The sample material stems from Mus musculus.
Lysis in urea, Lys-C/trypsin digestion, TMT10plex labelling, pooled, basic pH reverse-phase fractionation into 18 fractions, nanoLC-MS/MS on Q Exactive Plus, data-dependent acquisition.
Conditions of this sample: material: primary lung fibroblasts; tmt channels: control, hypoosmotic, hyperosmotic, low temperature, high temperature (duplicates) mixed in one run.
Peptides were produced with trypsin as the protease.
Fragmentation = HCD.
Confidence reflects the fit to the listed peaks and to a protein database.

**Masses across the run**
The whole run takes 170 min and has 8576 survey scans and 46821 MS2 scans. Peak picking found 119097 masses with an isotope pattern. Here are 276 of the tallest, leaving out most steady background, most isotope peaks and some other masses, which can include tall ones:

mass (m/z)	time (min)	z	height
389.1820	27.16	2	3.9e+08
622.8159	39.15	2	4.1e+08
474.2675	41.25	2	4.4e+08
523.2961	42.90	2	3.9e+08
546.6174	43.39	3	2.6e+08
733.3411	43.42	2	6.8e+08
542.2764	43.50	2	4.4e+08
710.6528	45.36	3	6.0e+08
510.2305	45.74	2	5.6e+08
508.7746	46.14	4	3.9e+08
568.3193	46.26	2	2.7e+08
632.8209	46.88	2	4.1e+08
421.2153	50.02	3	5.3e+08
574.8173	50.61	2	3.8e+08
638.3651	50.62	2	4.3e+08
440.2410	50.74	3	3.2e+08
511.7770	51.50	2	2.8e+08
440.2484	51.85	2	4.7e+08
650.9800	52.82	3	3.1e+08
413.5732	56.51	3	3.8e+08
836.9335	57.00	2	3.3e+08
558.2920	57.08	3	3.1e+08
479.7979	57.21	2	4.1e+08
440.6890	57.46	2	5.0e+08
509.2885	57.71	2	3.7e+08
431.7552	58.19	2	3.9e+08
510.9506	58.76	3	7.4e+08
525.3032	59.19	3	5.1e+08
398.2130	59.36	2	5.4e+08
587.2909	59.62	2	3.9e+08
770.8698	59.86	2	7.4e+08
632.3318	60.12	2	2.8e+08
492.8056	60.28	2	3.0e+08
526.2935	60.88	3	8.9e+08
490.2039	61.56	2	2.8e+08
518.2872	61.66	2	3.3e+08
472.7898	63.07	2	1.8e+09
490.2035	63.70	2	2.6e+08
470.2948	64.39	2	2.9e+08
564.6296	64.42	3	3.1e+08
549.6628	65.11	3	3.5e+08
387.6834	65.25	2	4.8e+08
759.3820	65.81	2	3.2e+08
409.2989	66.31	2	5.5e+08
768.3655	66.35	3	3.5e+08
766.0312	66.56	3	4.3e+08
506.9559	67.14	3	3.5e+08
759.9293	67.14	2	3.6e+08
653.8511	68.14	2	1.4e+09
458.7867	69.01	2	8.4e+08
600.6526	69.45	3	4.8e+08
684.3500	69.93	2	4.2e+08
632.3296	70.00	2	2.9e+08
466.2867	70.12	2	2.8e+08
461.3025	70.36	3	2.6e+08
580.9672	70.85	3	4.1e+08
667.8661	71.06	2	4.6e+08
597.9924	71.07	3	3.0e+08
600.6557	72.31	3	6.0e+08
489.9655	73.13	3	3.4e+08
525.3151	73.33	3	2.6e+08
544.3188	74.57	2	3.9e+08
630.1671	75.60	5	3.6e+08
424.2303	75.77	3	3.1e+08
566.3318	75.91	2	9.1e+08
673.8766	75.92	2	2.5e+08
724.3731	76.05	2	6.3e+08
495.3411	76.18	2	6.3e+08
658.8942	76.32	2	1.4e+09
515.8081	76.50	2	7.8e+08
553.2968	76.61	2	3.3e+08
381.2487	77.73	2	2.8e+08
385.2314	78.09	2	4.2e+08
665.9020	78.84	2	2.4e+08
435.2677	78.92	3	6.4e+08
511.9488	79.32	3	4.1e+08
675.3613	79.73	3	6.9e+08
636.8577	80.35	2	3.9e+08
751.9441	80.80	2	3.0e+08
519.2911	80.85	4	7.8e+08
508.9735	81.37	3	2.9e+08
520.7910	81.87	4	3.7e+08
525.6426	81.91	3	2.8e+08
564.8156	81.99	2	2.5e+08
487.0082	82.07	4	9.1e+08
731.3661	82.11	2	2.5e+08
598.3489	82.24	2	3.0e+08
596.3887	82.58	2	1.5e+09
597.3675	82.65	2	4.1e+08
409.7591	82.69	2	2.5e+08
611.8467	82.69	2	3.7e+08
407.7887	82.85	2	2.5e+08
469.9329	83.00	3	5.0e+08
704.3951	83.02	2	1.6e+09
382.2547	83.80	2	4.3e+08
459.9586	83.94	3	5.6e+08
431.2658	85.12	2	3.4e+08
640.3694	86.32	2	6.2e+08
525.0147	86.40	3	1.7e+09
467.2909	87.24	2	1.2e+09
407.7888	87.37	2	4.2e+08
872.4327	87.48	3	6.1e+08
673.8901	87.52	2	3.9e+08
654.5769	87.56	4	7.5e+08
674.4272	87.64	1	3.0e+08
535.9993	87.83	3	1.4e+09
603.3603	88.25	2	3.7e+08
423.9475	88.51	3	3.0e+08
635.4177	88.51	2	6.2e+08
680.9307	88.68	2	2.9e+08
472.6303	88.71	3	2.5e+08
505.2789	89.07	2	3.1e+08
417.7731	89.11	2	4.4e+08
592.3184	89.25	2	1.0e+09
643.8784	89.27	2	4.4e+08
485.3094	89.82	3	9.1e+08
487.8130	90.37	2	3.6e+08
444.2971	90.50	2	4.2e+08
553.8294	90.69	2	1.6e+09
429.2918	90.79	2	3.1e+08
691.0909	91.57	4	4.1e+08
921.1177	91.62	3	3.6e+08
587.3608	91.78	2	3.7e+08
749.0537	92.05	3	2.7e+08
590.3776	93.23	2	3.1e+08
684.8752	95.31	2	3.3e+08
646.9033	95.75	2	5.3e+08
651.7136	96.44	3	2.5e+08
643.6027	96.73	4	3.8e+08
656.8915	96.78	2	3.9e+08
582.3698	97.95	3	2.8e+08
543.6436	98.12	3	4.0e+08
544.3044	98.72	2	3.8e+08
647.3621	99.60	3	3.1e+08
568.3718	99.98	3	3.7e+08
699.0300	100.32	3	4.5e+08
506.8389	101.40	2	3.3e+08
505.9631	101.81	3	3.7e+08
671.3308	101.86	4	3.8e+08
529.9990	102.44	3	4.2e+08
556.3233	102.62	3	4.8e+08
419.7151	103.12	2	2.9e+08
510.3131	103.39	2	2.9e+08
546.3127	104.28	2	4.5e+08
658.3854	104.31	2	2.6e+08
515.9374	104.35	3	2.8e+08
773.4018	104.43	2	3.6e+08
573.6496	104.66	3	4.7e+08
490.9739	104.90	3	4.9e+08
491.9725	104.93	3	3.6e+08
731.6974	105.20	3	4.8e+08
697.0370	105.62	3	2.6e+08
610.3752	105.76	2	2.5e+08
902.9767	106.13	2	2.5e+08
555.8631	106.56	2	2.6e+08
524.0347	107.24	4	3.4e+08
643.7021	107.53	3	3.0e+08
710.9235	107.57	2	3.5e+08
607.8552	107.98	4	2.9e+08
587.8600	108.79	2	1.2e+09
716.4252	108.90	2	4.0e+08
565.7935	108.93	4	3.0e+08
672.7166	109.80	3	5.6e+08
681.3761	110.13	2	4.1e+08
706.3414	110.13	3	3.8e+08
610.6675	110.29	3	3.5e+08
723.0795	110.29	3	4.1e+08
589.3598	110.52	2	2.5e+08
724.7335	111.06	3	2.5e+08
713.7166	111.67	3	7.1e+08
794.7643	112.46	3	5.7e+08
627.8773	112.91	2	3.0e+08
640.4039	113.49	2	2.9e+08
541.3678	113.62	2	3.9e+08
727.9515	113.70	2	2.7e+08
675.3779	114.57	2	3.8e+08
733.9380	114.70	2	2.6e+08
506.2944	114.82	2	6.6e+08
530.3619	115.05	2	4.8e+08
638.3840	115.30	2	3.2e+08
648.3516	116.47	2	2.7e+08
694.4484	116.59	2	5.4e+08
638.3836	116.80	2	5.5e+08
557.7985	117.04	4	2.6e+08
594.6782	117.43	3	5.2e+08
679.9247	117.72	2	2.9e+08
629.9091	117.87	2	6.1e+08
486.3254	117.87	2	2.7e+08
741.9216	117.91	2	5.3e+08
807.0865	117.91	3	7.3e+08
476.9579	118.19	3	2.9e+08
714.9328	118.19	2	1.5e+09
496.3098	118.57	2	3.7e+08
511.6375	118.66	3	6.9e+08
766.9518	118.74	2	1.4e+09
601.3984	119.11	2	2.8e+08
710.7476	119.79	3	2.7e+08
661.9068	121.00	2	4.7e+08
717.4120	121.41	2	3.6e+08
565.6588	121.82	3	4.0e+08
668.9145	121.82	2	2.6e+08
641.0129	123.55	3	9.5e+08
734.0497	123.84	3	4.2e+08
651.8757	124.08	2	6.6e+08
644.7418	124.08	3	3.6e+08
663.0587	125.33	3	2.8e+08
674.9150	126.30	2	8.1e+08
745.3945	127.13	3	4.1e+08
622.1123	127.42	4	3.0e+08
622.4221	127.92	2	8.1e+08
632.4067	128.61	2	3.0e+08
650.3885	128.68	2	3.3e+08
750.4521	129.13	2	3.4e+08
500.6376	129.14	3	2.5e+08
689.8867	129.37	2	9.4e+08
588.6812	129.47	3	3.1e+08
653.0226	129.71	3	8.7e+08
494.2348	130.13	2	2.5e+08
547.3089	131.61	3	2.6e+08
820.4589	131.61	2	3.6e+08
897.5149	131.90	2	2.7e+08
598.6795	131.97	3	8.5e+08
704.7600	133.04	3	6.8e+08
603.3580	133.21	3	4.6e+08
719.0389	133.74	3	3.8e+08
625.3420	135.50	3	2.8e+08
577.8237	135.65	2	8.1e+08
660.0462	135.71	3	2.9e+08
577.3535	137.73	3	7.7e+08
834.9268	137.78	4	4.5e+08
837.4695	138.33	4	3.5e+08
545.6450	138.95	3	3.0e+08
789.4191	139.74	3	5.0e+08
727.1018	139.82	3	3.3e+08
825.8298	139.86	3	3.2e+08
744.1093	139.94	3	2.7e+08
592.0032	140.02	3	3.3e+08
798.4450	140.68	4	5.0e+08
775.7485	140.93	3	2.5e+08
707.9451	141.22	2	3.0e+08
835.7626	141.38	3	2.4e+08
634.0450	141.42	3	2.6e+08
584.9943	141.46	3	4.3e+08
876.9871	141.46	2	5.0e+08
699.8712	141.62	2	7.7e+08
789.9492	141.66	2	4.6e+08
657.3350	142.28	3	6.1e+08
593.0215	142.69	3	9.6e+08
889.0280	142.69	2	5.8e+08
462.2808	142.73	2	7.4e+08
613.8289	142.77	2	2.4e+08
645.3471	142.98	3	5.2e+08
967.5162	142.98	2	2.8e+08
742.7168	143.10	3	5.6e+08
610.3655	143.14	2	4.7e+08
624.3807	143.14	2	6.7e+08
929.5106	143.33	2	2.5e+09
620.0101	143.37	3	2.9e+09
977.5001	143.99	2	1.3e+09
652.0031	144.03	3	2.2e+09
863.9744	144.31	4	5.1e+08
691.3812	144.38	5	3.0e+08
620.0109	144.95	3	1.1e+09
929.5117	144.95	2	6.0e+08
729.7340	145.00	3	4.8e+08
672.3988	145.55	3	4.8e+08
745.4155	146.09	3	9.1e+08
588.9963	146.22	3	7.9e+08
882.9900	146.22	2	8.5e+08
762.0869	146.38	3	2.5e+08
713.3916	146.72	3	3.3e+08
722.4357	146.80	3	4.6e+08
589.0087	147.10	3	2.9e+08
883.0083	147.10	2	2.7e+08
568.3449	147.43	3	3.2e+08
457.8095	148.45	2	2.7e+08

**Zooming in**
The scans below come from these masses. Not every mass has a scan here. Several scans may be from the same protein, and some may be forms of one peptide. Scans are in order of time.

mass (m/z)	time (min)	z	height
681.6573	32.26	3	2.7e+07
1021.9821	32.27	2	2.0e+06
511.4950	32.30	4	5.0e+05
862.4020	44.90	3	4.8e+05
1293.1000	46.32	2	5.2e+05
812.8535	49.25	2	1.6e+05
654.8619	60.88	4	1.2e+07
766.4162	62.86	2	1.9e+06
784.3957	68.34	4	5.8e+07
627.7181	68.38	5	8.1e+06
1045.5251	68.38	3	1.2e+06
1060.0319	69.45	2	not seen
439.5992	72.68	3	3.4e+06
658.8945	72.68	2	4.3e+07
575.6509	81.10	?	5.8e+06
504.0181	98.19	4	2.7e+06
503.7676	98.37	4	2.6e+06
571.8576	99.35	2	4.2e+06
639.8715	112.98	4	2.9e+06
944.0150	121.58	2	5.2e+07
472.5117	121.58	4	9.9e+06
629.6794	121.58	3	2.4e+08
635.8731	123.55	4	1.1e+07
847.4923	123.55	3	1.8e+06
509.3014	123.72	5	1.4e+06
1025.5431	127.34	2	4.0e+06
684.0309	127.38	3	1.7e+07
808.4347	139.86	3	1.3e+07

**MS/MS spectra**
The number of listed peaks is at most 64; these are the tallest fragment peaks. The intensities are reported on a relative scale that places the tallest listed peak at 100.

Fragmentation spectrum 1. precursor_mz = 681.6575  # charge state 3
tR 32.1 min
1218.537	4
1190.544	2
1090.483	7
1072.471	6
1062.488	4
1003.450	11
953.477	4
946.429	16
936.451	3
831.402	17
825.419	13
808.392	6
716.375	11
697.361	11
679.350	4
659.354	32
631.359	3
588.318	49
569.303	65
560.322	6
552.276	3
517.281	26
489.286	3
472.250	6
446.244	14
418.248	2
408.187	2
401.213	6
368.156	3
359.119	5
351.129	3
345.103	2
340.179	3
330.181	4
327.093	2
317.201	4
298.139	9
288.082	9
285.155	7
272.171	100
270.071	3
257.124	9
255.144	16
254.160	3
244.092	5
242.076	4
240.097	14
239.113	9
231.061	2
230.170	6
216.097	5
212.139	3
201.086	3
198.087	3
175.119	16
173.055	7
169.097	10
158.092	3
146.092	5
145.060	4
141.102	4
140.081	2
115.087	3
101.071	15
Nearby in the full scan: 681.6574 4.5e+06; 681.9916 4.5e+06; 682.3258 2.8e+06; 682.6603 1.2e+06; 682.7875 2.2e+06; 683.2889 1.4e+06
Sequence: [TMT6plex]-SEAAAGDDGSQQQPAEPR, firm
Source protein: Myelin expression factor 2 (Myef2, Q8C854)
Labelled peaks:
  272.171 y2
  569.303 y5
  588.318 b4
  659.354 b5
  517.281 b3
  831.402 b7
  255.144 y2-NH3
  175.119 y1
  946.429 b8
  101.071 immonium Q
  446.244 b2
  825.419 y7
  697.361 y6
  1003.450 b9
  716.375 b6
  169.097 int PA
  298.139 int PAE
  257.124 int QQ
  288.082 int GDD
  285.155 y5++
  1090.483 b10
  173.055 int GD
  472.250 y4
  560.322 a4
  808.392 y7-NH3
  230.170 tag ion
  401.213 y3
  1072.471 b10-H2O
  216.097 int SQ
  359.119 int AGDD
  244.092 int AGD
  1062.488 a10
  1218.537 b11
  679.350 y6-H2O
  145.060 int GS
  141.102 int PA-CO
  317.201 b1
  953.477 y8
  552.276 y5-NH3
  936.451 y8-NH3
  158.092 y1-NH3
  201.086 int EA
  489.286 a3
  631.359 a5
  198.087 int SQ-H2O
  254.160 y2-H2O
  340.179 y6-H2O++
  231.061 int DD
  418.248 a2
  345.103 int GDDG
  1190.544 a11

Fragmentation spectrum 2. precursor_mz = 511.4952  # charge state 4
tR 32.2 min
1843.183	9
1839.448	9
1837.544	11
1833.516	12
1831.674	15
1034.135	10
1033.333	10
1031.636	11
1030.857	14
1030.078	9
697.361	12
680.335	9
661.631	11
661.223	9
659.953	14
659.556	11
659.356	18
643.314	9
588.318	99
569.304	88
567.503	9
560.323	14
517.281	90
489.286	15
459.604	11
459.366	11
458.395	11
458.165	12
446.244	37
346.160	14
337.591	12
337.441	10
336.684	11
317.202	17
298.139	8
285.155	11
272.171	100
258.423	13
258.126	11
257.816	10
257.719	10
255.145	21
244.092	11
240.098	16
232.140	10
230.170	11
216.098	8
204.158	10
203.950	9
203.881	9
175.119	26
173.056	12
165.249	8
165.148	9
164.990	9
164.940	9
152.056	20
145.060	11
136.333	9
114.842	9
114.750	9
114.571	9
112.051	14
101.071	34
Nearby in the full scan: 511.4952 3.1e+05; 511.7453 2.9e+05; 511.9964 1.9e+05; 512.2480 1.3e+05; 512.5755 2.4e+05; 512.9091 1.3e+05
Same neutral mass as scan 1, in a different charge state and at about the same time. Shared peaks include scan 1's b3, b4, b5, y1, y2, y5, y5++ and y6.
Sequence: [TMT6plex]-SEAAAGDDGSQQQPAEPR, firm
Source protein: Myelin expression factor 2 (Myef2, Q8C854)
Labelled peaks:
  272.171 y2
  588.318 b4
  517.281 b3
  569.304 y5
  446.244 b2
  101.071 immonium Q
  175.119 y1
  255.145 y2-NH3
  659.356 b5
  317.202 b1
  489.286 a3
  560.323 a4
  697.361 y6
  173.056 int GD
  285.155 y5++
  145.060 int GS
  230.170 tag ion
  244.092 int AGD
  680.335 y6-NH3
  216.098 int SQ
  298.139 int PAE

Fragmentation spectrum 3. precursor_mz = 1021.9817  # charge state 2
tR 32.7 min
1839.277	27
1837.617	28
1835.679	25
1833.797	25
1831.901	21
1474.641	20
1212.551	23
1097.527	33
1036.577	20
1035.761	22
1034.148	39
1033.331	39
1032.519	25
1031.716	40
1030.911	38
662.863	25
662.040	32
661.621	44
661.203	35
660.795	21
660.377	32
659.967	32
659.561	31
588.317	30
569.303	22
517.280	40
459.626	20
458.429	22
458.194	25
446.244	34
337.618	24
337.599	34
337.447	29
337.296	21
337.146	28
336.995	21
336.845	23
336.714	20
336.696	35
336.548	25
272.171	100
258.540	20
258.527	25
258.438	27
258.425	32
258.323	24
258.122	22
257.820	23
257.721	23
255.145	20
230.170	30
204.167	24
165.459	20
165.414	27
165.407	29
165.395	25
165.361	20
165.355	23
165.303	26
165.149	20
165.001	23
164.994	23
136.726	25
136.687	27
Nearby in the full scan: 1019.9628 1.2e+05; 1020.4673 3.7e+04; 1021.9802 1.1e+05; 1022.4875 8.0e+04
Same neutral mass as scan 1, at another charge. Recurring here: that scan's b2, b3, b4, y2 and y5.
Sequence: [TMT6plex]-SEAAAGDDGSQQQPAEPR, good
Source protein: Myelin expression factor 2 (Myef2, Q8C854)
Labelled peaks:
  272.171 y2
  517.280 b3
  446.244 b2
  1097.527 y10
  230.170 tag ion
  588.317 b4
  1212.551 y11
  569.303 y5
  255.145 y2-NH3

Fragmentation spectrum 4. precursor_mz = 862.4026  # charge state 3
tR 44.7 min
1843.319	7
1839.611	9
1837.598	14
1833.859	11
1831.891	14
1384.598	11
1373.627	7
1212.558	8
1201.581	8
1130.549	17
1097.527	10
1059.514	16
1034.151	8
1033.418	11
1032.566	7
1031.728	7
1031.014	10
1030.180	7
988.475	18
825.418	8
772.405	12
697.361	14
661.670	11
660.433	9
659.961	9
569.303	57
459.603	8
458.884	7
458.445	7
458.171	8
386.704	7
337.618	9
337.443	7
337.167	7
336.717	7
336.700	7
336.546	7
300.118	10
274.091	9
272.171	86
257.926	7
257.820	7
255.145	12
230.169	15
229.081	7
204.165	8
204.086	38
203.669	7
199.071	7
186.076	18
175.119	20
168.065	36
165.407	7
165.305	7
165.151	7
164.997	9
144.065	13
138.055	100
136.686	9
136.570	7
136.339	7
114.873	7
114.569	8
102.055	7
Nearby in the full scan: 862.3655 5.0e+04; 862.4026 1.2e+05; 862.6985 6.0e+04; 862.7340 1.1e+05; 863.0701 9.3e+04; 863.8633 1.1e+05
Against scan 2, the neutral mass is about 542.23 Da heavier. Recurring here: scan 2's y1, y2, y5 and y6. Shifted by that mass: that scan's b2 to 988.475 (b7 here), b3 to 1059.514 (b8 here), b4 to 1130.549 (b9 here), b5 to 1201.581 (b10 here).
Sequence: [Acetyl]-ADADK[TMT6plex]SEAAAGDDGSQQQPAEPR, firm
Source protein: Myelin expression factor 2 (Myef2, Q8C854)
Labelled peaks:
  272.171 y2
  569.303 y5
  175.119 y1
  988.475 b7
  1130.549 b9
  1059.514 b8
  230.169 tag ion
  697.361 y6
  772.405 b5
  255.145 y2-NH3
  1384.598 y13
  300.118 b3
  1097.527 y10
  825.418 y7
  1212.558 y11
  1201.581 b10
  102.055 immonium E
  386.704 b5++
  1373.627 b12
  229.081 b2

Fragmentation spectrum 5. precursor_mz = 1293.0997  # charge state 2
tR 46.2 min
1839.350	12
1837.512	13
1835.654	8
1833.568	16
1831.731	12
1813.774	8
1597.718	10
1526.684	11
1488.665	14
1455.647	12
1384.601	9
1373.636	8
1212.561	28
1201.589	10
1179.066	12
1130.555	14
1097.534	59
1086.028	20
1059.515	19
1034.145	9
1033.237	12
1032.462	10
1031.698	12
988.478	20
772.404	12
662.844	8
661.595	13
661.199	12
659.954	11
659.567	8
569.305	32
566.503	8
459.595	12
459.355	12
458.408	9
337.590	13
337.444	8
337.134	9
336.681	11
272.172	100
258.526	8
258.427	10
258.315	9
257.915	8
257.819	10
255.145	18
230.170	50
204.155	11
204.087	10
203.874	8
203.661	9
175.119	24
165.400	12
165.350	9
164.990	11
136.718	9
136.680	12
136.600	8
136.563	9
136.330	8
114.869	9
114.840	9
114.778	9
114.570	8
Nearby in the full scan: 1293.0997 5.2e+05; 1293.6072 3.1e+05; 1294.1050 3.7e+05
The same neutral mass as scan 4, at another charge. Recurring here: that scan's b10, b12, y1, y2, y5, y10, y11 and y13.
Sequence: [Acetyl]-ADADK[TMT6plex]SEAAAGDDGSQQQPAEPR, firm
Source protein: Myelin expression factor 2 (Myef2, Q8C854)
Labelled peaks:
  272.172 y2
  1097.534 y10
  230.170 tag ion
  569.305 y5
  1212.561 y11
  175.119 y1
  988.478 b7
  1086.028 y19++
  1059.515 b8
  255.145 y2-NH3
  1130.555 b9
  1488.665 b13
  1455.647 y14
  1179.066 y21++
  772.404 b5
  1526.684 y15
  1201.589 b10
  1597.718 y16
  1384.601 y13
  1373.636 b12

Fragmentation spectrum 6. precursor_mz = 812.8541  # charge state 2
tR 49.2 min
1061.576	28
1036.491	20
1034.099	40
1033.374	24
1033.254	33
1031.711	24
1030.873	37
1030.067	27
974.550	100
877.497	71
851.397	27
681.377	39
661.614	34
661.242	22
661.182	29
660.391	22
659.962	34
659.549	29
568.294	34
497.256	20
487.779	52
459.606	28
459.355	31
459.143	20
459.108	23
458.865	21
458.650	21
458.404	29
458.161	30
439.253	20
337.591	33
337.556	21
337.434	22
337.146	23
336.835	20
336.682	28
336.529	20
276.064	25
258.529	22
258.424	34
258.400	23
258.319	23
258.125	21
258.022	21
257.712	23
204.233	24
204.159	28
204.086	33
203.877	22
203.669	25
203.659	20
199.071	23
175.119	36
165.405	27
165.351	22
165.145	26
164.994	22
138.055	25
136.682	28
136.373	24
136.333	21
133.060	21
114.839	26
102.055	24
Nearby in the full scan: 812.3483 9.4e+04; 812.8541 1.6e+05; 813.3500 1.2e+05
Sequence: unassigned

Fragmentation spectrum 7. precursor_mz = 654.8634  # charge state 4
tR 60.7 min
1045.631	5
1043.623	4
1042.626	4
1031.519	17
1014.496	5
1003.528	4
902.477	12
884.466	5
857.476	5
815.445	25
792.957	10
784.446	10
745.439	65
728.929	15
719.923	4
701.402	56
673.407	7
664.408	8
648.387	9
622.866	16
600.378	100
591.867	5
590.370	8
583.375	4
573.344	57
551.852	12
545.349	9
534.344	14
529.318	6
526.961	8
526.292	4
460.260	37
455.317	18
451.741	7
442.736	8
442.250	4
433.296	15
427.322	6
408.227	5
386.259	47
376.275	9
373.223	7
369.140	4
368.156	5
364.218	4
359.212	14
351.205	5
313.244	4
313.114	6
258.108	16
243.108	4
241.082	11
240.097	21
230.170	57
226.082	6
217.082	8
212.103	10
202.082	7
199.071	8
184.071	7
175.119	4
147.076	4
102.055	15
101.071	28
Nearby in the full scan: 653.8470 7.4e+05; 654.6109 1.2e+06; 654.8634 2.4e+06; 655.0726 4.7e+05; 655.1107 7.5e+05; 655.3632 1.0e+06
Sequence: [TMT6plex]-ETLQNSEQEQPK[TMT6plex]PNTGK[TMT6plex] selected as M+1, firm
Source protein: Leucine-rich repeat flightless-interacting protein 1 (Lrrfip1, Q3UZ39)
Labelled peaks:
  600.378 y7++
  745.439 y5
  230.170 tag ion
  573.344 b3
  701.402 b4
  460.260 b2
  101.071 immonium Q
  815.445 b5
  240.097 int EQ-H2O
  455.317 int PK[TMT6plex]
  1031.519 b7
  258.108 int EQ
  433.296 y2
  728.929 y9++
  102.055 immonium E
  359.212 b1
  534.344 y3
  551.852 y6++
  902.477 b6
  792.957 y10++
  212.103 int PN
  784.446 y10-NH3++
  376.275 y1
  648.387 y4
  545.349 a3
  199.071 int SE-H2O
  217.082 int SE
  664.408 y8++
  184.071 int NS-H2O
  202.082 int NS
  673.407 a4
  373.223 y5++
  427.322 int PK[TMT6plex]-CO
  884.466 b6-H2O
  591.867 y7-NH3++
  857.476 y11++
  1014.496 b7-NH3
  583.375 int QPK[TMT6plex]
  1003.528 a7
  719.923 y9-H2O++
  243.108 int QN
  442.250 b2-H2O
  364.218 y5-H2O++

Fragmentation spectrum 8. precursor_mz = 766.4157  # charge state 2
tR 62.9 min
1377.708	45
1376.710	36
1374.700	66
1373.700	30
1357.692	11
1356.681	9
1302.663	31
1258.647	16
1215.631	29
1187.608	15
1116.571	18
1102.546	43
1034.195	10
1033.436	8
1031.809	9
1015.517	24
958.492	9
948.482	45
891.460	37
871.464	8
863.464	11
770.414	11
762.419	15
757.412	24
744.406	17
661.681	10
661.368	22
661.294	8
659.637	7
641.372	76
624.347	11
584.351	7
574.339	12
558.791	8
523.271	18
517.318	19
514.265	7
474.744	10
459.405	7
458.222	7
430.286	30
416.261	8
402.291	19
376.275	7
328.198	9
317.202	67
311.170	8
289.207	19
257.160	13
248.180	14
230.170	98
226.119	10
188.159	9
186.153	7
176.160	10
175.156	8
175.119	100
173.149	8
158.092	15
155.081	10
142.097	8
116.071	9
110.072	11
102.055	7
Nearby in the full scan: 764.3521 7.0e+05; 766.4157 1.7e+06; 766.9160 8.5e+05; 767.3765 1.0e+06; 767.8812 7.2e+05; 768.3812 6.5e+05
Sequence: [TMT6plex]-SLSGSTEGPAAAVR, firm
Source protein: MKIAA4127 protein (Bltp3a, Q570Z6)
Labelled peaks:
  175.119 y1
  230.170 tag ion
  641.372 y7
  317.202 b1
  948.482 b8
  1102.546 y12
  891.460 b7
  430.286 b2
  1215.631 y13
  1015.517 y11
  757.412 parent-H2O++
  661.368 b5
  402.291 a2
  289.207 a1
  517.318 b3
  1116.571 b10
  744.406 b6-H2O
  1258.647 b12
  158.092 y1-NH3
  1187.608 b11
  762.419 b6
  257.160 y2-NH3
  574.339 b4
  863.464 a7
  770.414 y8
  624.347 y7-NH3
  155.081 int GP
  226.119 int GPA
  958.492 y10
  328.198 y3-NH3
  871.464 y9
  311.170 int PAAA
  416.261 y4
  584.351 y6
  102.055 immonium E

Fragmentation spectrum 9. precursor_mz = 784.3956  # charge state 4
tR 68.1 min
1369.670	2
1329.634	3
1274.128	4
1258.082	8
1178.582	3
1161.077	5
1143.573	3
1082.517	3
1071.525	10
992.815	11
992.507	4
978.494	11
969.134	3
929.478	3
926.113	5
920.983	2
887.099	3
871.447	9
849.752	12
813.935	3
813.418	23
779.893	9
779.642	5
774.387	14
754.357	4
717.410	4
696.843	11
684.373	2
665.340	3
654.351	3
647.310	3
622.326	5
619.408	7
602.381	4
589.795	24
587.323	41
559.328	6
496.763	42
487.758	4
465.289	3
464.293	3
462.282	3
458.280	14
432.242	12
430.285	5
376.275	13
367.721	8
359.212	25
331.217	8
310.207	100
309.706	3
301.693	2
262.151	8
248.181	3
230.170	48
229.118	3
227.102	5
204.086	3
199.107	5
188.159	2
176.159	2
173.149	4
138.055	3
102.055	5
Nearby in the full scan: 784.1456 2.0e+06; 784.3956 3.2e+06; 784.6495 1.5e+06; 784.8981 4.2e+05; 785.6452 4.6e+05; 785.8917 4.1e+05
Sequence: [TMT6plex]-EVEPEPTEEK[TMT6plex]DVDADEEDSRK[TMT6plex] selected as M+1, firm
Source protein: Eukaryotic translation initiation factor 2 subunit 2 (Eif2s2, Q99L45)
Labelled peaks:
  310.207 y3++
  230.170 tag ion
  496.763 y6++
  587.323 b3
  359.212 b1
  589.795 y8++
  813.418 b5
  774.387 y16+++
  458.280 b2
  376.275 y1
  432.242 y5++
  849.752 y18+++
  978.494 b13++
  696.843 y10++
  1071.525 b15++
  779.893 parent-NH3++++
  871.447 b11++
  367.721 y4++
  331.217 a1
  1258.082 b18++
  619.408 y3
  559.328 a3
  430.285 a2
  102.055 immonium E
  199.107 int PT
  622.326 y12+++
  227.102 int EP
  1161.077 y16++
  779.642 parent-H2O++++
  1274.128 y18++
  602.381 y3-NH3
  487.758 y6-H2O++
  754.357 y11++
  717.410 y4-NH3
  1178.582 y8
  647.310 y9++
  665.340 y13+++
  813.935 b10++
  1329.634 y19-H2O++
  229.118 int VE
  929.478 int PTEEK[TMT6plex]D
  301.693 y3-NH3++
  684.373 b4
  920.983 b12++

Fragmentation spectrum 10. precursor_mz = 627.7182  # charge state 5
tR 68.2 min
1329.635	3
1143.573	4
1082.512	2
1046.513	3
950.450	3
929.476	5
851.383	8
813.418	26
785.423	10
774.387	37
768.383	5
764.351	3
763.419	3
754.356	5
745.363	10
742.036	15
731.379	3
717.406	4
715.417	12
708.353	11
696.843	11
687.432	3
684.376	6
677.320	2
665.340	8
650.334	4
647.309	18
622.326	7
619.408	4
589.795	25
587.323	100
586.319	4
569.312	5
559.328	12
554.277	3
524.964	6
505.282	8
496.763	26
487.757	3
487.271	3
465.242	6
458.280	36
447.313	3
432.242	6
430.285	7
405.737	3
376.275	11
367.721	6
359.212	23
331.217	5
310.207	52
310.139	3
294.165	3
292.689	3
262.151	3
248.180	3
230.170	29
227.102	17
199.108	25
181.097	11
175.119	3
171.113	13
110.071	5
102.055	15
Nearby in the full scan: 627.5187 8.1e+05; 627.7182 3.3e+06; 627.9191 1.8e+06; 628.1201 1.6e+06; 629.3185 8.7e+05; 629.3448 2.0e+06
Sequence: [TMT6plex]-EVEPEPTEEK[TMT6plex]DVDADEEDSRK[TMT6plex] selected as M+1, firm
Source protein: Eukaryotic translation initiation factor 2 subunit 2 (Eif2s2, Q99L45)
Labelled peaks:
  587.323 b3
  310.207 y3++
  774.387 y16+++
  458.280 b2
  230.170 tag ion
  813.418 b5
  496.763 y6++
  199.108 int PT
  589.795 y8++
  359.212 b1
  647.309 y9++
  227.102 int EP
  742.036 y15+++
  102.055 immonium E
  171.113 int PT-CO
  559.328 a3
  181.097 int PT-H2O
  708.353 y14+++
  696.843 y10++
  376.275 y1
  785.423 a5
  665.340 y13+++
  622.326 y12+++
  430.285 a2
  432.242 y5++
  684.376 b4
  367.721 y4++
  331.217 a1
  754.356 y11++
  569.312 b3-H2O
  929.476 int PTEEK[TMT6plex]D
  619.408 y3
  717.406 y4-NH3
  1329.635 y19-H2O++
  731.379 int EEK[TMT6plex]D
  554.277 y7++
  487.757 y6-H2O++

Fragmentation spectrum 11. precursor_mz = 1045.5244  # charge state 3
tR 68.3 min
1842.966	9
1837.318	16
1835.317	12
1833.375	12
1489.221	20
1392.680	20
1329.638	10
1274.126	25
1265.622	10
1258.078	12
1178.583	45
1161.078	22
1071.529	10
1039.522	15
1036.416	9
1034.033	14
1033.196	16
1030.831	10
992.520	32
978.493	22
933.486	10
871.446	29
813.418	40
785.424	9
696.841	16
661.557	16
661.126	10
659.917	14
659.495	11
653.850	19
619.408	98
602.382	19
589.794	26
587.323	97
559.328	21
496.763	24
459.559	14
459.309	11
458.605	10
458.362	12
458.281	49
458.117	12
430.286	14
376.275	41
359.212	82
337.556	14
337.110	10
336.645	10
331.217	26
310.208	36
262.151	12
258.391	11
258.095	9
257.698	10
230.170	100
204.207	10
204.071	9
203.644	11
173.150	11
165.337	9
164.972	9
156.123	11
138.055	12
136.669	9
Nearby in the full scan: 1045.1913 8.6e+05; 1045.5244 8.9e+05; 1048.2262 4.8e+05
Sequence: [TMT6plex]-EVEPEPTEEK[TMT6plex]DVDADEEDSRK[TMT6plex] selected as M+1, good
Source protein: Eukaryotic translation initiation factor 2 subunit 2 (Eif2s2, Q99L45)
Labelled peaks:
  230.170 tag ion
  619.408 y3
  587.323 b3
  359.212 b1
  458.281 b2
  1178.583 y8
  376.275 y1
  813.418 b5
  310.208 y3++
  992.520 y6
  871.446 b11++
  331.217 a1
  589.794 y8++
  1274.126 y18++
  496.763 y6++
  1161.078 y16++
  978.493 b13++
  559.328 a3
  1392.680 y10
  602.382 y3-NH3
  696.841 y10++
  1039.522 parent-NH3+++
  430.286 a2
  1258.078 b18++
  1265.622 y18-NH3++
  1071.529 b15++
  1329.638 y19-H2O++
  785.424 a5

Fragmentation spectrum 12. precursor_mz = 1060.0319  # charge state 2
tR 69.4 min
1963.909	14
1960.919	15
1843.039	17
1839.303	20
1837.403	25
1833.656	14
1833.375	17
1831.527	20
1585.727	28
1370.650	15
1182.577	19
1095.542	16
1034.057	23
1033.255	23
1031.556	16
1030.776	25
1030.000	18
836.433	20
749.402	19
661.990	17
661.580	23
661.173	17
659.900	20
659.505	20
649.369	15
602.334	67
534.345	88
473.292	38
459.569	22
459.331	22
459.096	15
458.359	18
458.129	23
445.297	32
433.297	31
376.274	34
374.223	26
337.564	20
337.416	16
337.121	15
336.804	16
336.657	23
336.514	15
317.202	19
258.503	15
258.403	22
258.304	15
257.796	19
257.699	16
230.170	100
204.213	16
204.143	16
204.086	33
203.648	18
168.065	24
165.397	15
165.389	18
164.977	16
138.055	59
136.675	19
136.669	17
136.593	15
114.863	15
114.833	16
Sequence: [TMT6plex]-SGVEFSTSGSSNTDTGK[TMT6plex], firm
Source protein: Non-selective voltage-gated ion channel VDAC2 (Vdac2, Q60930)
Labelled peaks:
  230.170 tag ion
  534.345 y3
  602.334 b4
  473.292 b3
  376.274 y1
  445.297 a3
  433.297 y2
  1585.727 b14
  374.223 b2
  836.433 b6
  749.402 b5
  1182.577 y10
  317.202 b1
  1095.542 y9
  1370.650 y12
  649.369 y4

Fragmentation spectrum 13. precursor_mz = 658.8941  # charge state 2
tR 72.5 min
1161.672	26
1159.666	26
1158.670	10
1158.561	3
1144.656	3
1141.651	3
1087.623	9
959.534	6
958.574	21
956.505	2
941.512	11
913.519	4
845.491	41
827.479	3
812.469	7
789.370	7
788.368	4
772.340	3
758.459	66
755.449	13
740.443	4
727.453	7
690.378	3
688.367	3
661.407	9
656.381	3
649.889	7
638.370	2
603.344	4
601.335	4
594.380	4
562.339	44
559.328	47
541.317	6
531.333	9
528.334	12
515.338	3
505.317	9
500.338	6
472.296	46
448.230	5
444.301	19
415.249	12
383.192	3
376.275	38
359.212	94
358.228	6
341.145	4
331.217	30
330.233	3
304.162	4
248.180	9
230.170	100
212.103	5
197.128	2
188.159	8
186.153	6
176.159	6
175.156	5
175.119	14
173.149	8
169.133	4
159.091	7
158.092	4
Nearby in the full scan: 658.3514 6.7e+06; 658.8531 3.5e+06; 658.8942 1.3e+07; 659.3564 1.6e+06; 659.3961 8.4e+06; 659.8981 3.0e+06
Sequence: [TMT6plex]-EISPVGEK[TMT6plex], firm
Source protein: Leucine-rich repeat flightless-interacting protein 1 (Lrrfip1, Q3UZ39)
Labelled peaks:
  230.170 tag ion
  359.212 b1
  758.459 y5
  559.328 b3
  472.296 b2
  562.339 y3
  845.491 y6
  376.275 y1
  331.217 a1
  958.574 y7
  444.301 a2
  755.449 b5
  941.512 b7
  531.333 a3
  661.407 y4
  505.317 y2
  727.453 a5
  812.469 b6
  649.889 parent-H2O++
  541.317 b3-H2O
  913.519 a7
  169.133 int PV-CO
  740.443 y5-H2O
  656.381 b4
  827.479 y6-H2O
  383.192 int PVGE
  638.370 b4-H2O
  197.128 int PV

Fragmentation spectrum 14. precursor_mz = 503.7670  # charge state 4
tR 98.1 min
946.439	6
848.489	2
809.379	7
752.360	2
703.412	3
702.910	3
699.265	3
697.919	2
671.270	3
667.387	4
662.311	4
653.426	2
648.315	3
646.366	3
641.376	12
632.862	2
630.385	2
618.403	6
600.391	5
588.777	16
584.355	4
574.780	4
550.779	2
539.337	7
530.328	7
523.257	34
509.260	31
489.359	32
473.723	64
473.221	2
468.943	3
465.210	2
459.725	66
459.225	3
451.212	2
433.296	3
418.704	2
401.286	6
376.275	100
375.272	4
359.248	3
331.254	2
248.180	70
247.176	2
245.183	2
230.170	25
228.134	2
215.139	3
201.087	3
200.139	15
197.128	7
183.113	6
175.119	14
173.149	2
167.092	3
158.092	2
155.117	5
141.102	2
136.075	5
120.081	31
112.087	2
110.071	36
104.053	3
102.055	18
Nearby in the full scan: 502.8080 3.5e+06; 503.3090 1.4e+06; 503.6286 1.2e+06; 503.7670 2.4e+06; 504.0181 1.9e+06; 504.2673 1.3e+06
Sequence: [TMT6plex]-FSQC[Carbamidomethyl]GHVMFAEIK[TMT6plex], firm
Source protein: Myelin expression factor 2 (Myef2, Q8C854)
Labelled peaks:
  376.275 y1
  473.723 b6++
  110.071 immonium H
  523.257 b7++
  489.359 y2
  120.081 immonium F
  230.170 tag ion
  102.055 immonium E
  588.777 b8++
  809.379 b5
  946.439 b6
  618.403 y3
  600.391 y3-H2O
  662.311 b9++
  104.053 immonium M
  201.087 int AE
  359.248 y1-NH3
  245.183 y2++
  752.360 b4
  465.210 b6-NH3++

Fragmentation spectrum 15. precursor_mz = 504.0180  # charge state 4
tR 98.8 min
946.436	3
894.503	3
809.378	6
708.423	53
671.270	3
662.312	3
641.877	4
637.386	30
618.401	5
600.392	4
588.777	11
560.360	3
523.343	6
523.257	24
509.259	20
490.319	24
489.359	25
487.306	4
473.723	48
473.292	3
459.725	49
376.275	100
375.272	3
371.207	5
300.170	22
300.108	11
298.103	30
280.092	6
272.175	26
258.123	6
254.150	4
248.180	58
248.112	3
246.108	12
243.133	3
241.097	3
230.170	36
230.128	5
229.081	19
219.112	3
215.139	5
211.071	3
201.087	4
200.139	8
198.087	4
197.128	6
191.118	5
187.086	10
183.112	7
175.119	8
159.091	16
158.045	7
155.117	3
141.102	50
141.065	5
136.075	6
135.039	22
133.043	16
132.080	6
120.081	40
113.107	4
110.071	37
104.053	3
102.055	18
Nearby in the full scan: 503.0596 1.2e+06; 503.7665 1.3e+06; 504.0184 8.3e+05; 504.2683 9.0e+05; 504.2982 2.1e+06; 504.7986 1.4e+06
Sequence: [TMT6plex]-FSQC[Carbamidomethyl]GHVMFAEIK[TMT6plex] selected as M+1, firm
Source protein: Myelin expression factor 2 (Myef2, Q8C854)
Labelled peaks:
  376.275 y1
  473.723 b6++
  120.081 immonium F
  110.071 immonium H
  230.170 tag ion
  489.359 y2
  523.257 b7++
  102.055 immonium E
  133.043 immonium C(cam)
  588.777 b8++
  809.378 b5
  618.401 y3
  600.392 y3-H2O
  662.312 b9++
  946.436 b6
  104.053 immonium M

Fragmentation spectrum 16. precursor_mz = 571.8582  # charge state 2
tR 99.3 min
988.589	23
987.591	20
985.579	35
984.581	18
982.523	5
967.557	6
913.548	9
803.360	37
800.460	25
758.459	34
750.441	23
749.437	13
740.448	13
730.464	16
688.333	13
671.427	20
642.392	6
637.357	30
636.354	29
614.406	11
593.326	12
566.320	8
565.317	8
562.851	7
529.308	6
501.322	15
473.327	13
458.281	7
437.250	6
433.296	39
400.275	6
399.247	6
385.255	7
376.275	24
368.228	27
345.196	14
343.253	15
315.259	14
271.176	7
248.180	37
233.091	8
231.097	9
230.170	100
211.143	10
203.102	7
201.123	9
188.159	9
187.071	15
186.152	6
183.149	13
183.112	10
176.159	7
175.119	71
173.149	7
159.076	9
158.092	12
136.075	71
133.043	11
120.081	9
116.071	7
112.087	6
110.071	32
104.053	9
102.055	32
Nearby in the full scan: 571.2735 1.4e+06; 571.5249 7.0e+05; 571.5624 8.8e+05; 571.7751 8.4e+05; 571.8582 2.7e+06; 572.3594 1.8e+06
Sequence: [TMT6plex]-LGTLGSPLR, firm
Source protein: Polypeptide N-acetylgalactosaminyltransferase 10 (Galnt10, Q6P9S7)
Labelled peaks:
  230.170 tag ion
  175.119 y1
  758.459 b6
  368.228 y3-NH3
  800.460 y8
  671.427 b5
  730.464 a6
  343.253 b1
  501.322 b3
  315.259 a1
  473.327 a3
  740.448 b6-H2O
  158.092 y1-NH3
  614.406 b4
  271.176 y2-NH3
  562.851 parent-H2O++
  385.255 y3
  400.275 b2
  112.087 immonium R-NH3
  642.392 y6
  529.308 y5

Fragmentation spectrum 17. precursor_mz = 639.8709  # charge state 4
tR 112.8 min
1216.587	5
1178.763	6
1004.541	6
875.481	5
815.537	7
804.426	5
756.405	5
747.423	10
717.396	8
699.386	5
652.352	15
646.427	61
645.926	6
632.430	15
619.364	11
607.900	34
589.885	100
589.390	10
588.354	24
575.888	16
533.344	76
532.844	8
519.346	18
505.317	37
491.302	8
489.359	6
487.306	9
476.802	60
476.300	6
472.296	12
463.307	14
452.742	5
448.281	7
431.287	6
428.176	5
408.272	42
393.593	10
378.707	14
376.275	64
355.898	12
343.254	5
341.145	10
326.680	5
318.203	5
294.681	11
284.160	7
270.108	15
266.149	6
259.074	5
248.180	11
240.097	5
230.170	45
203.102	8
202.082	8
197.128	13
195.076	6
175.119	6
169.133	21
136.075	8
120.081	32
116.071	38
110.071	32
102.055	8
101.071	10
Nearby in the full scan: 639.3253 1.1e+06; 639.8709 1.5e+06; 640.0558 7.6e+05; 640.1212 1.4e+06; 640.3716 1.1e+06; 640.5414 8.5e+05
Sequence: [TMT6plex]-LK[TMT6plex]DHLLIPVSNSEM[Oxidation]EK[TMT6plex], firm
Source protein: N(G),N(G)-dimethylarginine dimethylaminohydrolase 1 (Ddah1, Q9CWS0)
Labelled peaks:
  589.885 b6++
  533.344 b5++
  376.275 y1
  646.427 b7++
  476.802 b4++
  230.170 tag ion
  408.272 b3++
  505.317 y2
  110.071 immonium H
  588.354 y3-CH4SO
  169.133 int PV-CO
  652.352 y3
  197.128 int PV
  355.898 b5+++
  294.681 y3-CH4SO++
  393.593 b6+++
  487.306 y2-H2O
  102.055 immonium E
  202.082 int SN
  717.396 y4-CH4SO
  284.160 int PVS
  815.537 b3
  1178.763 b6
  266.149 int PVS-H2O
  431.287 b7+++
  343.254 b1
  318.203 b4+++
  326.680 y3++
  804.426 y5-CH4SO

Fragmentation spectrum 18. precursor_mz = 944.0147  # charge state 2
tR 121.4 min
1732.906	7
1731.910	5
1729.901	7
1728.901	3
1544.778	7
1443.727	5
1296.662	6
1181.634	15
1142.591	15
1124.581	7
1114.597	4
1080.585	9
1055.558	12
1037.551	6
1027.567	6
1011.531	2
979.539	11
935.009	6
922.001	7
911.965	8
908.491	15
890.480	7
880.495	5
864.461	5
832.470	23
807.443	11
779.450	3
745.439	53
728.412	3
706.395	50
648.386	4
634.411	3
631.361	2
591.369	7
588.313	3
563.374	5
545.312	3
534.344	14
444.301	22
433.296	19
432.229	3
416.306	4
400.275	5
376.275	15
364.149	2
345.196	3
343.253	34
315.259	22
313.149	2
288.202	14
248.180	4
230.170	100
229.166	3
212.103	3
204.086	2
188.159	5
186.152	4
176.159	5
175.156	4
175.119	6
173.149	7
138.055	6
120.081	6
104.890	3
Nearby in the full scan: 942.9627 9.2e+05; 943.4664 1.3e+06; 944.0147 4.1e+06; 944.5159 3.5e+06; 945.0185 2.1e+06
Sequence: [TMT6plex]-LTFDTTFSPNTGK[TMT6plex], firm
Source protein: Non-selective voltage-gated ion channel VDAC2 (Vdac2, Q60930)
Labelled peaks:
  230.170 tag ion
  745.439 y5
  706.395 b4
  343.253 b1
  832.470 y6
  315.259 a1
  444.301 b2
  433.296 y2
  908.491 b6
  376.275 y1
  1181.634 y9
  1142.591 b8
  534.344 y3
  1055.558 b7
  807.443 b5
  979.539 y7
  1080.585 y8
  591.369 b3
  1544.778 y12
  890.480 b6-H2O
  1124.581 b8-H2O
  935.009 parent-H2O++
  1296.662 y10
  1027.567 a7
  120.081 immonium F
  1037.551 b7-H2O
  563.374 a3
  880.495 a6
  1443.727 y11
  1114.597 a8
  416.306 a2
  648.386 y4
  212.103 int PN
  728.412 y5-NH3
  779.450 a5
  364.149 int TFD
  631.361 y4-NH3
  313.149 int PNT

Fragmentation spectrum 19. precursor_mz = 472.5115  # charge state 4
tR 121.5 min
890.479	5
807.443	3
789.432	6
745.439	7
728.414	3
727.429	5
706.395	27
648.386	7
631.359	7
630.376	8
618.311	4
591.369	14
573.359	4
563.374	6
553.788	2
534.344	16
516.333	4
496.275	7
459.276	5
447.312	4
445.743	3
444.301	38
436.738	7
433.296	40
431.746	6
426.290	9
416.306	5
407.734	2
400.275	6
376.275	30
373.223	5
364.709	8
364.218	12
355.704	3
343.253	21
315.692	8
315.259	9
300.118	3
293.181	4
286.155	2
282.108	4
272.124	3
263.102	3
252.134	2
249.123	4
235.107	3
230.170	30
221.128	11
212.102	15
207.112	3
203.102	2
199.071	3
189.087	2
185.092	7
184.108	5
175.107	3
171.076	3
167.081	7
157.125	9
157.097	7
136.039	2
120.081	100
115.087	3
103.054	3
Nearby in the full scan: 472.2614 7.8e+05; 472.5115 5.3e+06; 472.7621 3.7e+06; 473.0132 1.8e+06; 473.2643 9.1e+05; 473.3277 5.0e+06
The same neutral mass as scan 18, in a different charge state and at about the same time. The peaks in common include scan 18's b3, b4, b5, y1, y2, y3, y4 and y5.
Sequence: [TMT6plex]-LTFDTTFSPNTGK[TMT6plex], firm
Source protein: Non-selective voltage-gated ion channel VDAC2 (Vdac2, Q60930)
Labelled peaks:
  120.081 immonium F
  433.296 y2
  444.301 b2
  376.275 y1
  230.170 tag ion
  706.395 b4
  343.253 b1
  534.344 y3
  212.102 int PN
  591.369 b3
  364.218 y5-H2O++
  221.128 int TF-CO
  315.259 a1
  426.290 b2-H2O
  630.376 y4-H2O
  315.692 y4-H2O++
  364.709 y5-NH3++
  185.092 int SP
  157.097 int SP-CO
  745.439 y5
  631.359 y4-NH3
  167.081 int SP-H2O
  648.386 y4
  789.432 b5-H2O
  563.374 a3
  184.108 int PN-CO
  416.306 a2
  727.429 y5-H2O
  373.223 y5++
  890.479 b6-H2O
  516.333 y3-H2O
  249.123 int TF
  573.359 b3-H2O
  235.107 int FS
  728.414 y5-NH3
  207.112 int FS-CO
  263.102 int FD
  807.443 b5
  175.107 int TT-CO
  407.734 y6-H2O++
  203.102 int TT

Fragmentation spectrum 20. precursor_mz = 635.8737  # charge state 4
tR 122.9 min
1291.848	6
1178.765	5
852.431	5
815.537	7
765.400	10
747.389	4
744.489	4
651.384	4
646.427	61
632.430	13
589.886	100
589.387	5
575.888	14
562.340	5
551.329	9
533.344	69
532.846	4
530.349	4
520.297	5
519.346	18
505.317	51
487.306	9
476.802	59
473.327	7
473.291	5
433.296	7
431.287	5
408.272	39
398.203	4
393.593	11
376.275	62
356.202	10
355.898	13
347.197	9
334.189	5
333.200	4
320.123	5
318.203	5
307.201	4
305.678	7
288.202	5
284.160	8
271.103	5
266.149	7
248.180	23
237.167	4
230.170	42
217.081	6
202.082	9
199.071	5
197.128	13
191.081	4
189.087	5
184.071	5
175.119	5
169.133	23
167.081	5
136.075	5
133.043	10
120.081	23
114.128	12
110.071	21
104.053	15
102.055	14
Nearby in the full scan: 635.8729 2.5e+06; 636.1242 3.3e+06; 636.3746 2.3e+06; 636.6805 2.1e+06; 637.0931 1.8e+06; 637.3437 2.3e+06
Compared with scan 17, this peptide measures about 15.99 Da lighter. The peaks in common include scan 17's b5+++, b6, b6++, b6+++, b7++, b7+++, y1 and y2.
Sequence: [TMT6plex]-LK[TMT6plex]DHLLIPVSNSEMEK[TMT6plex], firm
Source protein: N(G),N(G)-dimethylarginine dimethylaminohydrolase 1 (Ddah1, Q9CWS0)
Labelled peaks:
  589.886 b6++
  533.344 b5++
  376.275 y1
  646.427 b7++
  476.802 b4++
  505.317 y2
  230.170 tag ion
  408.272 b3++
  169.133 int PV-CO
  110.071 immonium H
  104.053 immonium M
  102.055 immonium E
  197.128 int PV
  355.898 b5+++
  393.593 b6+++
  765.400 y4
  202.082 int SN
  487.306 y2-H2O
  284.160 int PVS
  266.149 int PVS-H2O
  815.537 b3
  217.081 int SE
  1291.848 b7
  852.431 y5
  1178.765 b6
  199.071 int SE-H2O
  189.087 int SE-CO
  318.203 b4+++
  431.287 b7+++
  473.291 int K[TMT6plex]D
  184.071 int SN-H2O
  744.489 b9++
  398.203 int PVSN
  747.389 y4-H2O

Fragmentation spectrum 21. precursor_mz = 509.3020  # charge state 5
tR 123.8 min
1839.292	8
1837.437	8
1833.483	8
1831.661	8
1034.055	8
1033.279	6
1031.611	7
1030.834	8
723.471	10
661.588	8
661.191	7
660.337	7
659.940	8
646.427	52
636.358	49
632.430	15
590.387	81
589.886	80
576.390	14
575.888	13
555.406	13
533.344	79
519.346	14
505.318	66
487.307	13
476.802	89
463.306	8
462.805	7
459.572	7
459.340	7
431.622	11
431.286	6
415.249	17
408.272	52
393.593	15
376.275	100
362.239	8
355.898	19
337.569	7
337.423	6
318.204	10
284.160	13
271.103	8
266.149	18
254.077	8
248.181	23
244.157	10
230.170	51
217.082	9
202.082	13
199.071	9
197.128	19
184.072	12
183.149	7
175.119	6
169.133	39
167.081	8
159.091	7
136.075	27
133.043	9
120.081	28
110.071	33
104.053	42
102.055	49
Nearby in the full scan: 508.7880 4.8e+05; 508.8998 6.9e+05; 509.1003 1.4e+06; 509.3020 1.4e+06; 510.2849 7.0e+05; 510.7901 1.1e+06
Sequence: [TMT6plex]-LK[TMT6plex]DHLLIPVSNSEMEK[TMT6plex] selected as M+2, firm
Source protein: N(G),N(G)-dimethylarginine dimethylaminohydrolase 1 (Ddah1, Q9CWS0)
Labelled peaks:
  376.275 y1
  476.802 b4++
  590.387 b6++ isotope
  589.886 b6++
  533.344 b5++
  505.318 y2
  646.427 b7++
  408.272 b3++
  230.170 tag ion
  102.055 immonium E
  636.358 y3
  104.053 immonium M
  169.133 int PV-CO
  110.071 immonium H
  197.128 int PV
  355.898 b5+++
  266.149 int PVS-H2O
  393.593 b6+++
  284.160 int PVS
  202.082 int SN
  487.307 y2-H2O
  184.072 int SN-H2O
  431.622 b7+++ isotope
  318.204 b4+++
  244.157 y2-H2O++
  199.071 int SE-H2O
  217.082 int SE
  431.286 b7+++

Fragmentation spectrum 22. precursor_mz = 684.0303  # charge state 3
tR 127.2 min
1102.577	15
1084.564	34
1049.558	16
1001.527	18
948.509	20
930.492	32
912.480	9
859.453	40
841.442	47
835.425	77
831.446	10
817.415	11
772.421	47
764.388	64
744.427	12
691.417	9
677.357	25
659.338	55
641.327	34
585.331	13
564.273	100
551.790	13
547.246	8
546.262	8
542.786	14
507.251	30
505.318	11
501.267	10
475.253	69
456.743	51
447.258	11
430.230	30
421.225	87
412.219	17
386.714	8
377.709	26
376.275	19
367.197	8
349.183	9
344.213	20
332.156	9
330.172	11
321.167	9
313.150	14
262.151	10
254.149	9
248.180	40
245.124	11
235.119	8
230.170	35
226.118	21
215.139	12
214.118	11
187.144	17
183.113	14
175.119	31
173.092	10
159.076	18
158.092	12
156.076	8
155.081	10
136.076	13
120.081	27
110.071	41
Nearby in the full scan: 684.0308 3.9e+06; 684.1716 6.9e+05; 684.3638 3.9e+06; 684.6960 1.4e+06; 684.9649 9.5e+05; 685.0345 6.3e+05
Sequence: [TMT6plex]-NMPSLSAATLASLGGTSSR, firm
Source protein: Leucine-rich repeat flightless-interacting protein 1 (Lrrfip1, Q3UZ39)
Labelled peaks:
  564.273 y6
  835.425 y9
  475.253 b2
  764.388 y8
  659.338 b4
  772.421 b5
  841.442 b6-H2O
  859.453 b6
  230.170 tag ion
  641.327 b4-H2O
  1084.564 b9-H2O
  930.492 b7
  175.119 y1
  507.251 y5
  677.357 y7
  344.213 b1
  948.509 y10
  1001.527 b8
  159.076 int SA
  187.144 int TL-CO
  1049.558 y11
  1102.577 b9
  551.790 y12-H2O++
  158.092 y1-NH3
  744.427 a5
  215.139 int TL
  245.124 y2-NH3
  817.415 y9-H2O
  447.258 a2
  173.092 int AT
  262.151 y2
  155.081 int AT-H2O
  332.156 y3-NH3
  349.183 y3
  912.480 b7-H2O
  546.262 y6-H2O
  547.246 y6-NH3

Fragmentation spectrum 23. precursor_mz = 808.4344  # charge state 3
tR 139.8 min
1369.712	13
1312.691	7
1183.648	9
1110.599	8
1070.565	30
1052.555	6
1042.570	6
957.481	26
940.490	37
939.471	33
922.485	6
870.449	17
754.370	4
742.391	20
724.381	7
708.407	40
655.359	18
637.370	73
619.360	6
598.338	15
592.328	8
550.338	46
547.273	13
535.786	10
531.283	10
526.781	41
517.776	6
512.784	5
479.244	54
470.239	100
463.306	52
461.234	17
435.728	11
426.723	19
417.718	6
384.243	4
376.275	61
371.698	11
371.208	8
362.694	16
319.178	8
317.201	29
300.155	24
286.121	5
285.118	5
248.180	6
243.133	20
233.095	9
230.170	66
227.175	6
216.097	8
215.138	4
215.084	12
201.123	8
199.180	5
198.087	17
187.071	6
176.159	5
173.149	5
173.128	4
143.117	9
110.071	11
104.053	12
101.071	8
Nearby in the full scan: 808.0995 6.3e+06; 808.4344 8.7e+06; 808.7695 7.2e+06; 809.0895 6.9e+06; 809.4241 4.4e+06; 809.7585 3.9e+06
Sequence: [TMT6plex]-SPPSGSQSLLEGIMTASSSK[TMT6plex] selected as M+1, good
Labelled peaks:
  637.370 y4
  230.170 tag ion
  376.275 y1
  463.306 y2
  550.338 y3
  708.407 y5
  940.490 y7
  939.471 b8-H2O
  1070.565 b9
  317.201 b1
  957.481 b8
  300.155 int LEG
  742.391 b6
  243.133 int LE
  655.359 b5
  870.449 b7
  198.087 int SQ-H2O
  598.338 b4
  1369.712 b12
  215.084 int MT-H2O
  104.053 immonium M
  1183.648 b10
  233.095 int MT
  216.097 int SQ
  101.071 immonium Q
  1110.599 y9
  201.123 int SL
  1312.691 b11
  724.381 b6-H2O
  187.071 int EG
  1042.570 a9
  922.485 y7-H2O
  227.175 int LL
  1052.555 b9-H2O
  619.360 y4-H2O
  199.180 int LL-CO
  173.128 int SL-CO
  215.138 int LE-CO

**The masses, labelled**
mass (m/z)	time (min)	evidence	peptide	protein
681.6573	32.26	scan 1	[TMT6plex]-SEAAAGDDGSQQQPAEPR	Myef2
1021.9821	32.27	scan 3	[TMT6plex]-SEAAAGDDGSQQQPAEPR	Myef2
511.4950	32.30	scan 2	[TMT6plex]-SEAAAGDDGSQQQPAEPR	Myef2
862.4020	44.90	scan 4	[Acetyl]-ADADK[TMT6plex]SEAAAGDDGSQQQPAEPR	Myef2
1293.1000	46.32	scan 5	[Acetyl]-ADADK[TMT6plex]SEAAAGDDGSQQQPAEPR	Myef2
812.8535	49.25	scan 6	unknown	-
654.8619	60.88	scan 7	[TMT6plex]-ETLQNSEQEQPK[TMT6plex]PNTGK[TMT6plex] selected as M+1	Lrrfip1
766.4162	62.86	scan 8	[TMT6plex]-SLSGSTEGPAAAVR	Bltp3a
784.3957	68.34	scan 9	[TMT6plex]-EVEPEPTEEK[TMT6plex]DVDADEEDSRK[TMT6plex] selected as M+1	Eif2s2
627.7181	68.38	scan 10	[TMT6plex]-EVEPEPTEEK[TMT6plex]DVDADEEDSRK[TMT6plex] selected as M+1	Eif2s2
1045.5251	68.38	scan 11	[TMT6plex]-EVEPEPTEEK[TMT6plex]DVDADEEDSRK[TMT6plex] selected as M+1	Eif2s2
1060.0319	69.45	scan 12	[TMT6plex]-SGVEFSTSGSSNTDTGK[TMT6plex]	Vdac2
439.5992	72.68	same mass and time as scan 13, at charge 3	[TMT6plex]-EISPVGEK[TMT6plex]	Lrrfip1
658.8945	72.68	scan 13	[TMT6plex]-EISPVGEK[TMT6plex]	Lrrfip1
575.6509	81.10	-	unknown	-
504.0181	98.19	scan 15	[TMT6plex]-FSQC[Carbamidomethyl]GHVMFAEIK[TMT6plex] selected as M+1	Myef2
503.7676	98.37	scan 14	[TMT6plex]-FSQC[Carbamidomethyl]GHVMFAEIK[TMT6plex]	Myef2
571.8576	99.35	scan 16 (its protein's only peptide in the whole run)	[TMT6plex]-LGTLGSPLR	Galnt10 (rests on one peptide)
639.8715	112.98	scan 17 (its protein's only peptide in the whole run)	[TMT6plex]-LK[TMT6plex]DHLLIPVSNSEM[Oxidation]EK[TMT6plex]	Ddah1 (rests on one peptide)
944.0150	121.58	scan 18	[TMT6plex]-LTFDTTFSPNTGK[TMT6plex]	Vdac2
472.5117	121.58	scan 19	[TMT6plex]-LTFDTTFSPNTGK[TMT6plex]	Vdac2
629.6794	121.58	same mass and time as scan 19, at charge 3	[TMT6plex]-LTFDTTFSPNTGK[TMT6plex]	Vdac2
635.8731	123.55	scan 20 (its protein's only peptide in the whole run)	[TMT6plex]-LK[TMT6plex]DHLLIPVSNSEMEK[TMT6plex]	Ddah1 (rests on one peptide)
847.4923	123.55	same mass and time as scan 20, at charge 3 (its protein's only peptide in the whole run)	[TMT6plex]-LK[TMT6plex]DHLLIPVSNSEMEK[TMT6plex]	Ddah1 (rests on one peptide)
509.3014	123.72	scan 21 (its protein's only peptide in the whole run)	[TMT6plex]-LK[TMT6plex]DHLLIPVSNSEMEK[TMT6plex] selected as M+2	Ddah1 (rests on one peptide)
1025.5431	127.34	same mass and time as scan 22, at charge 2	[TMT6plex]-NMPSLSAATLASLGGTSSR	Lrrfip1
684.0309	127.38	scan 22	[TMT6plex]-NMPSLSAATLASLGGTSSR	Lrrfip1
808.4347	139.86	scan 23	[TMT6plex]-SPPSGSQSLLEGIMTASSSK[TMT6plex] selected as M+1	-

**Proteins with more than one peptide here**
- Scans 1, 2, 3, 4, 5, 14 and 15: 3 peptides of Myelin expression factor 2 (Myef2, Q8C854). These scans cover residues 2-24 and 534-546 of its 591 residues.
- Scans 7, 13 and 22: 3 peptides of Leucine-rich repeat flightless-interacting protein 1 (Lrrfip1, Q3UZ39). These scans cover residues 67-85, 260-276 and 656-663 of its 729 residues.
- Scans 12, 18 and 19: 2 peptides of Non-selective voltage-gated ion channel VDAC2 (Vdac2, Q60930). These scans cover residues 49-65 and 109-121 of its 295 residues.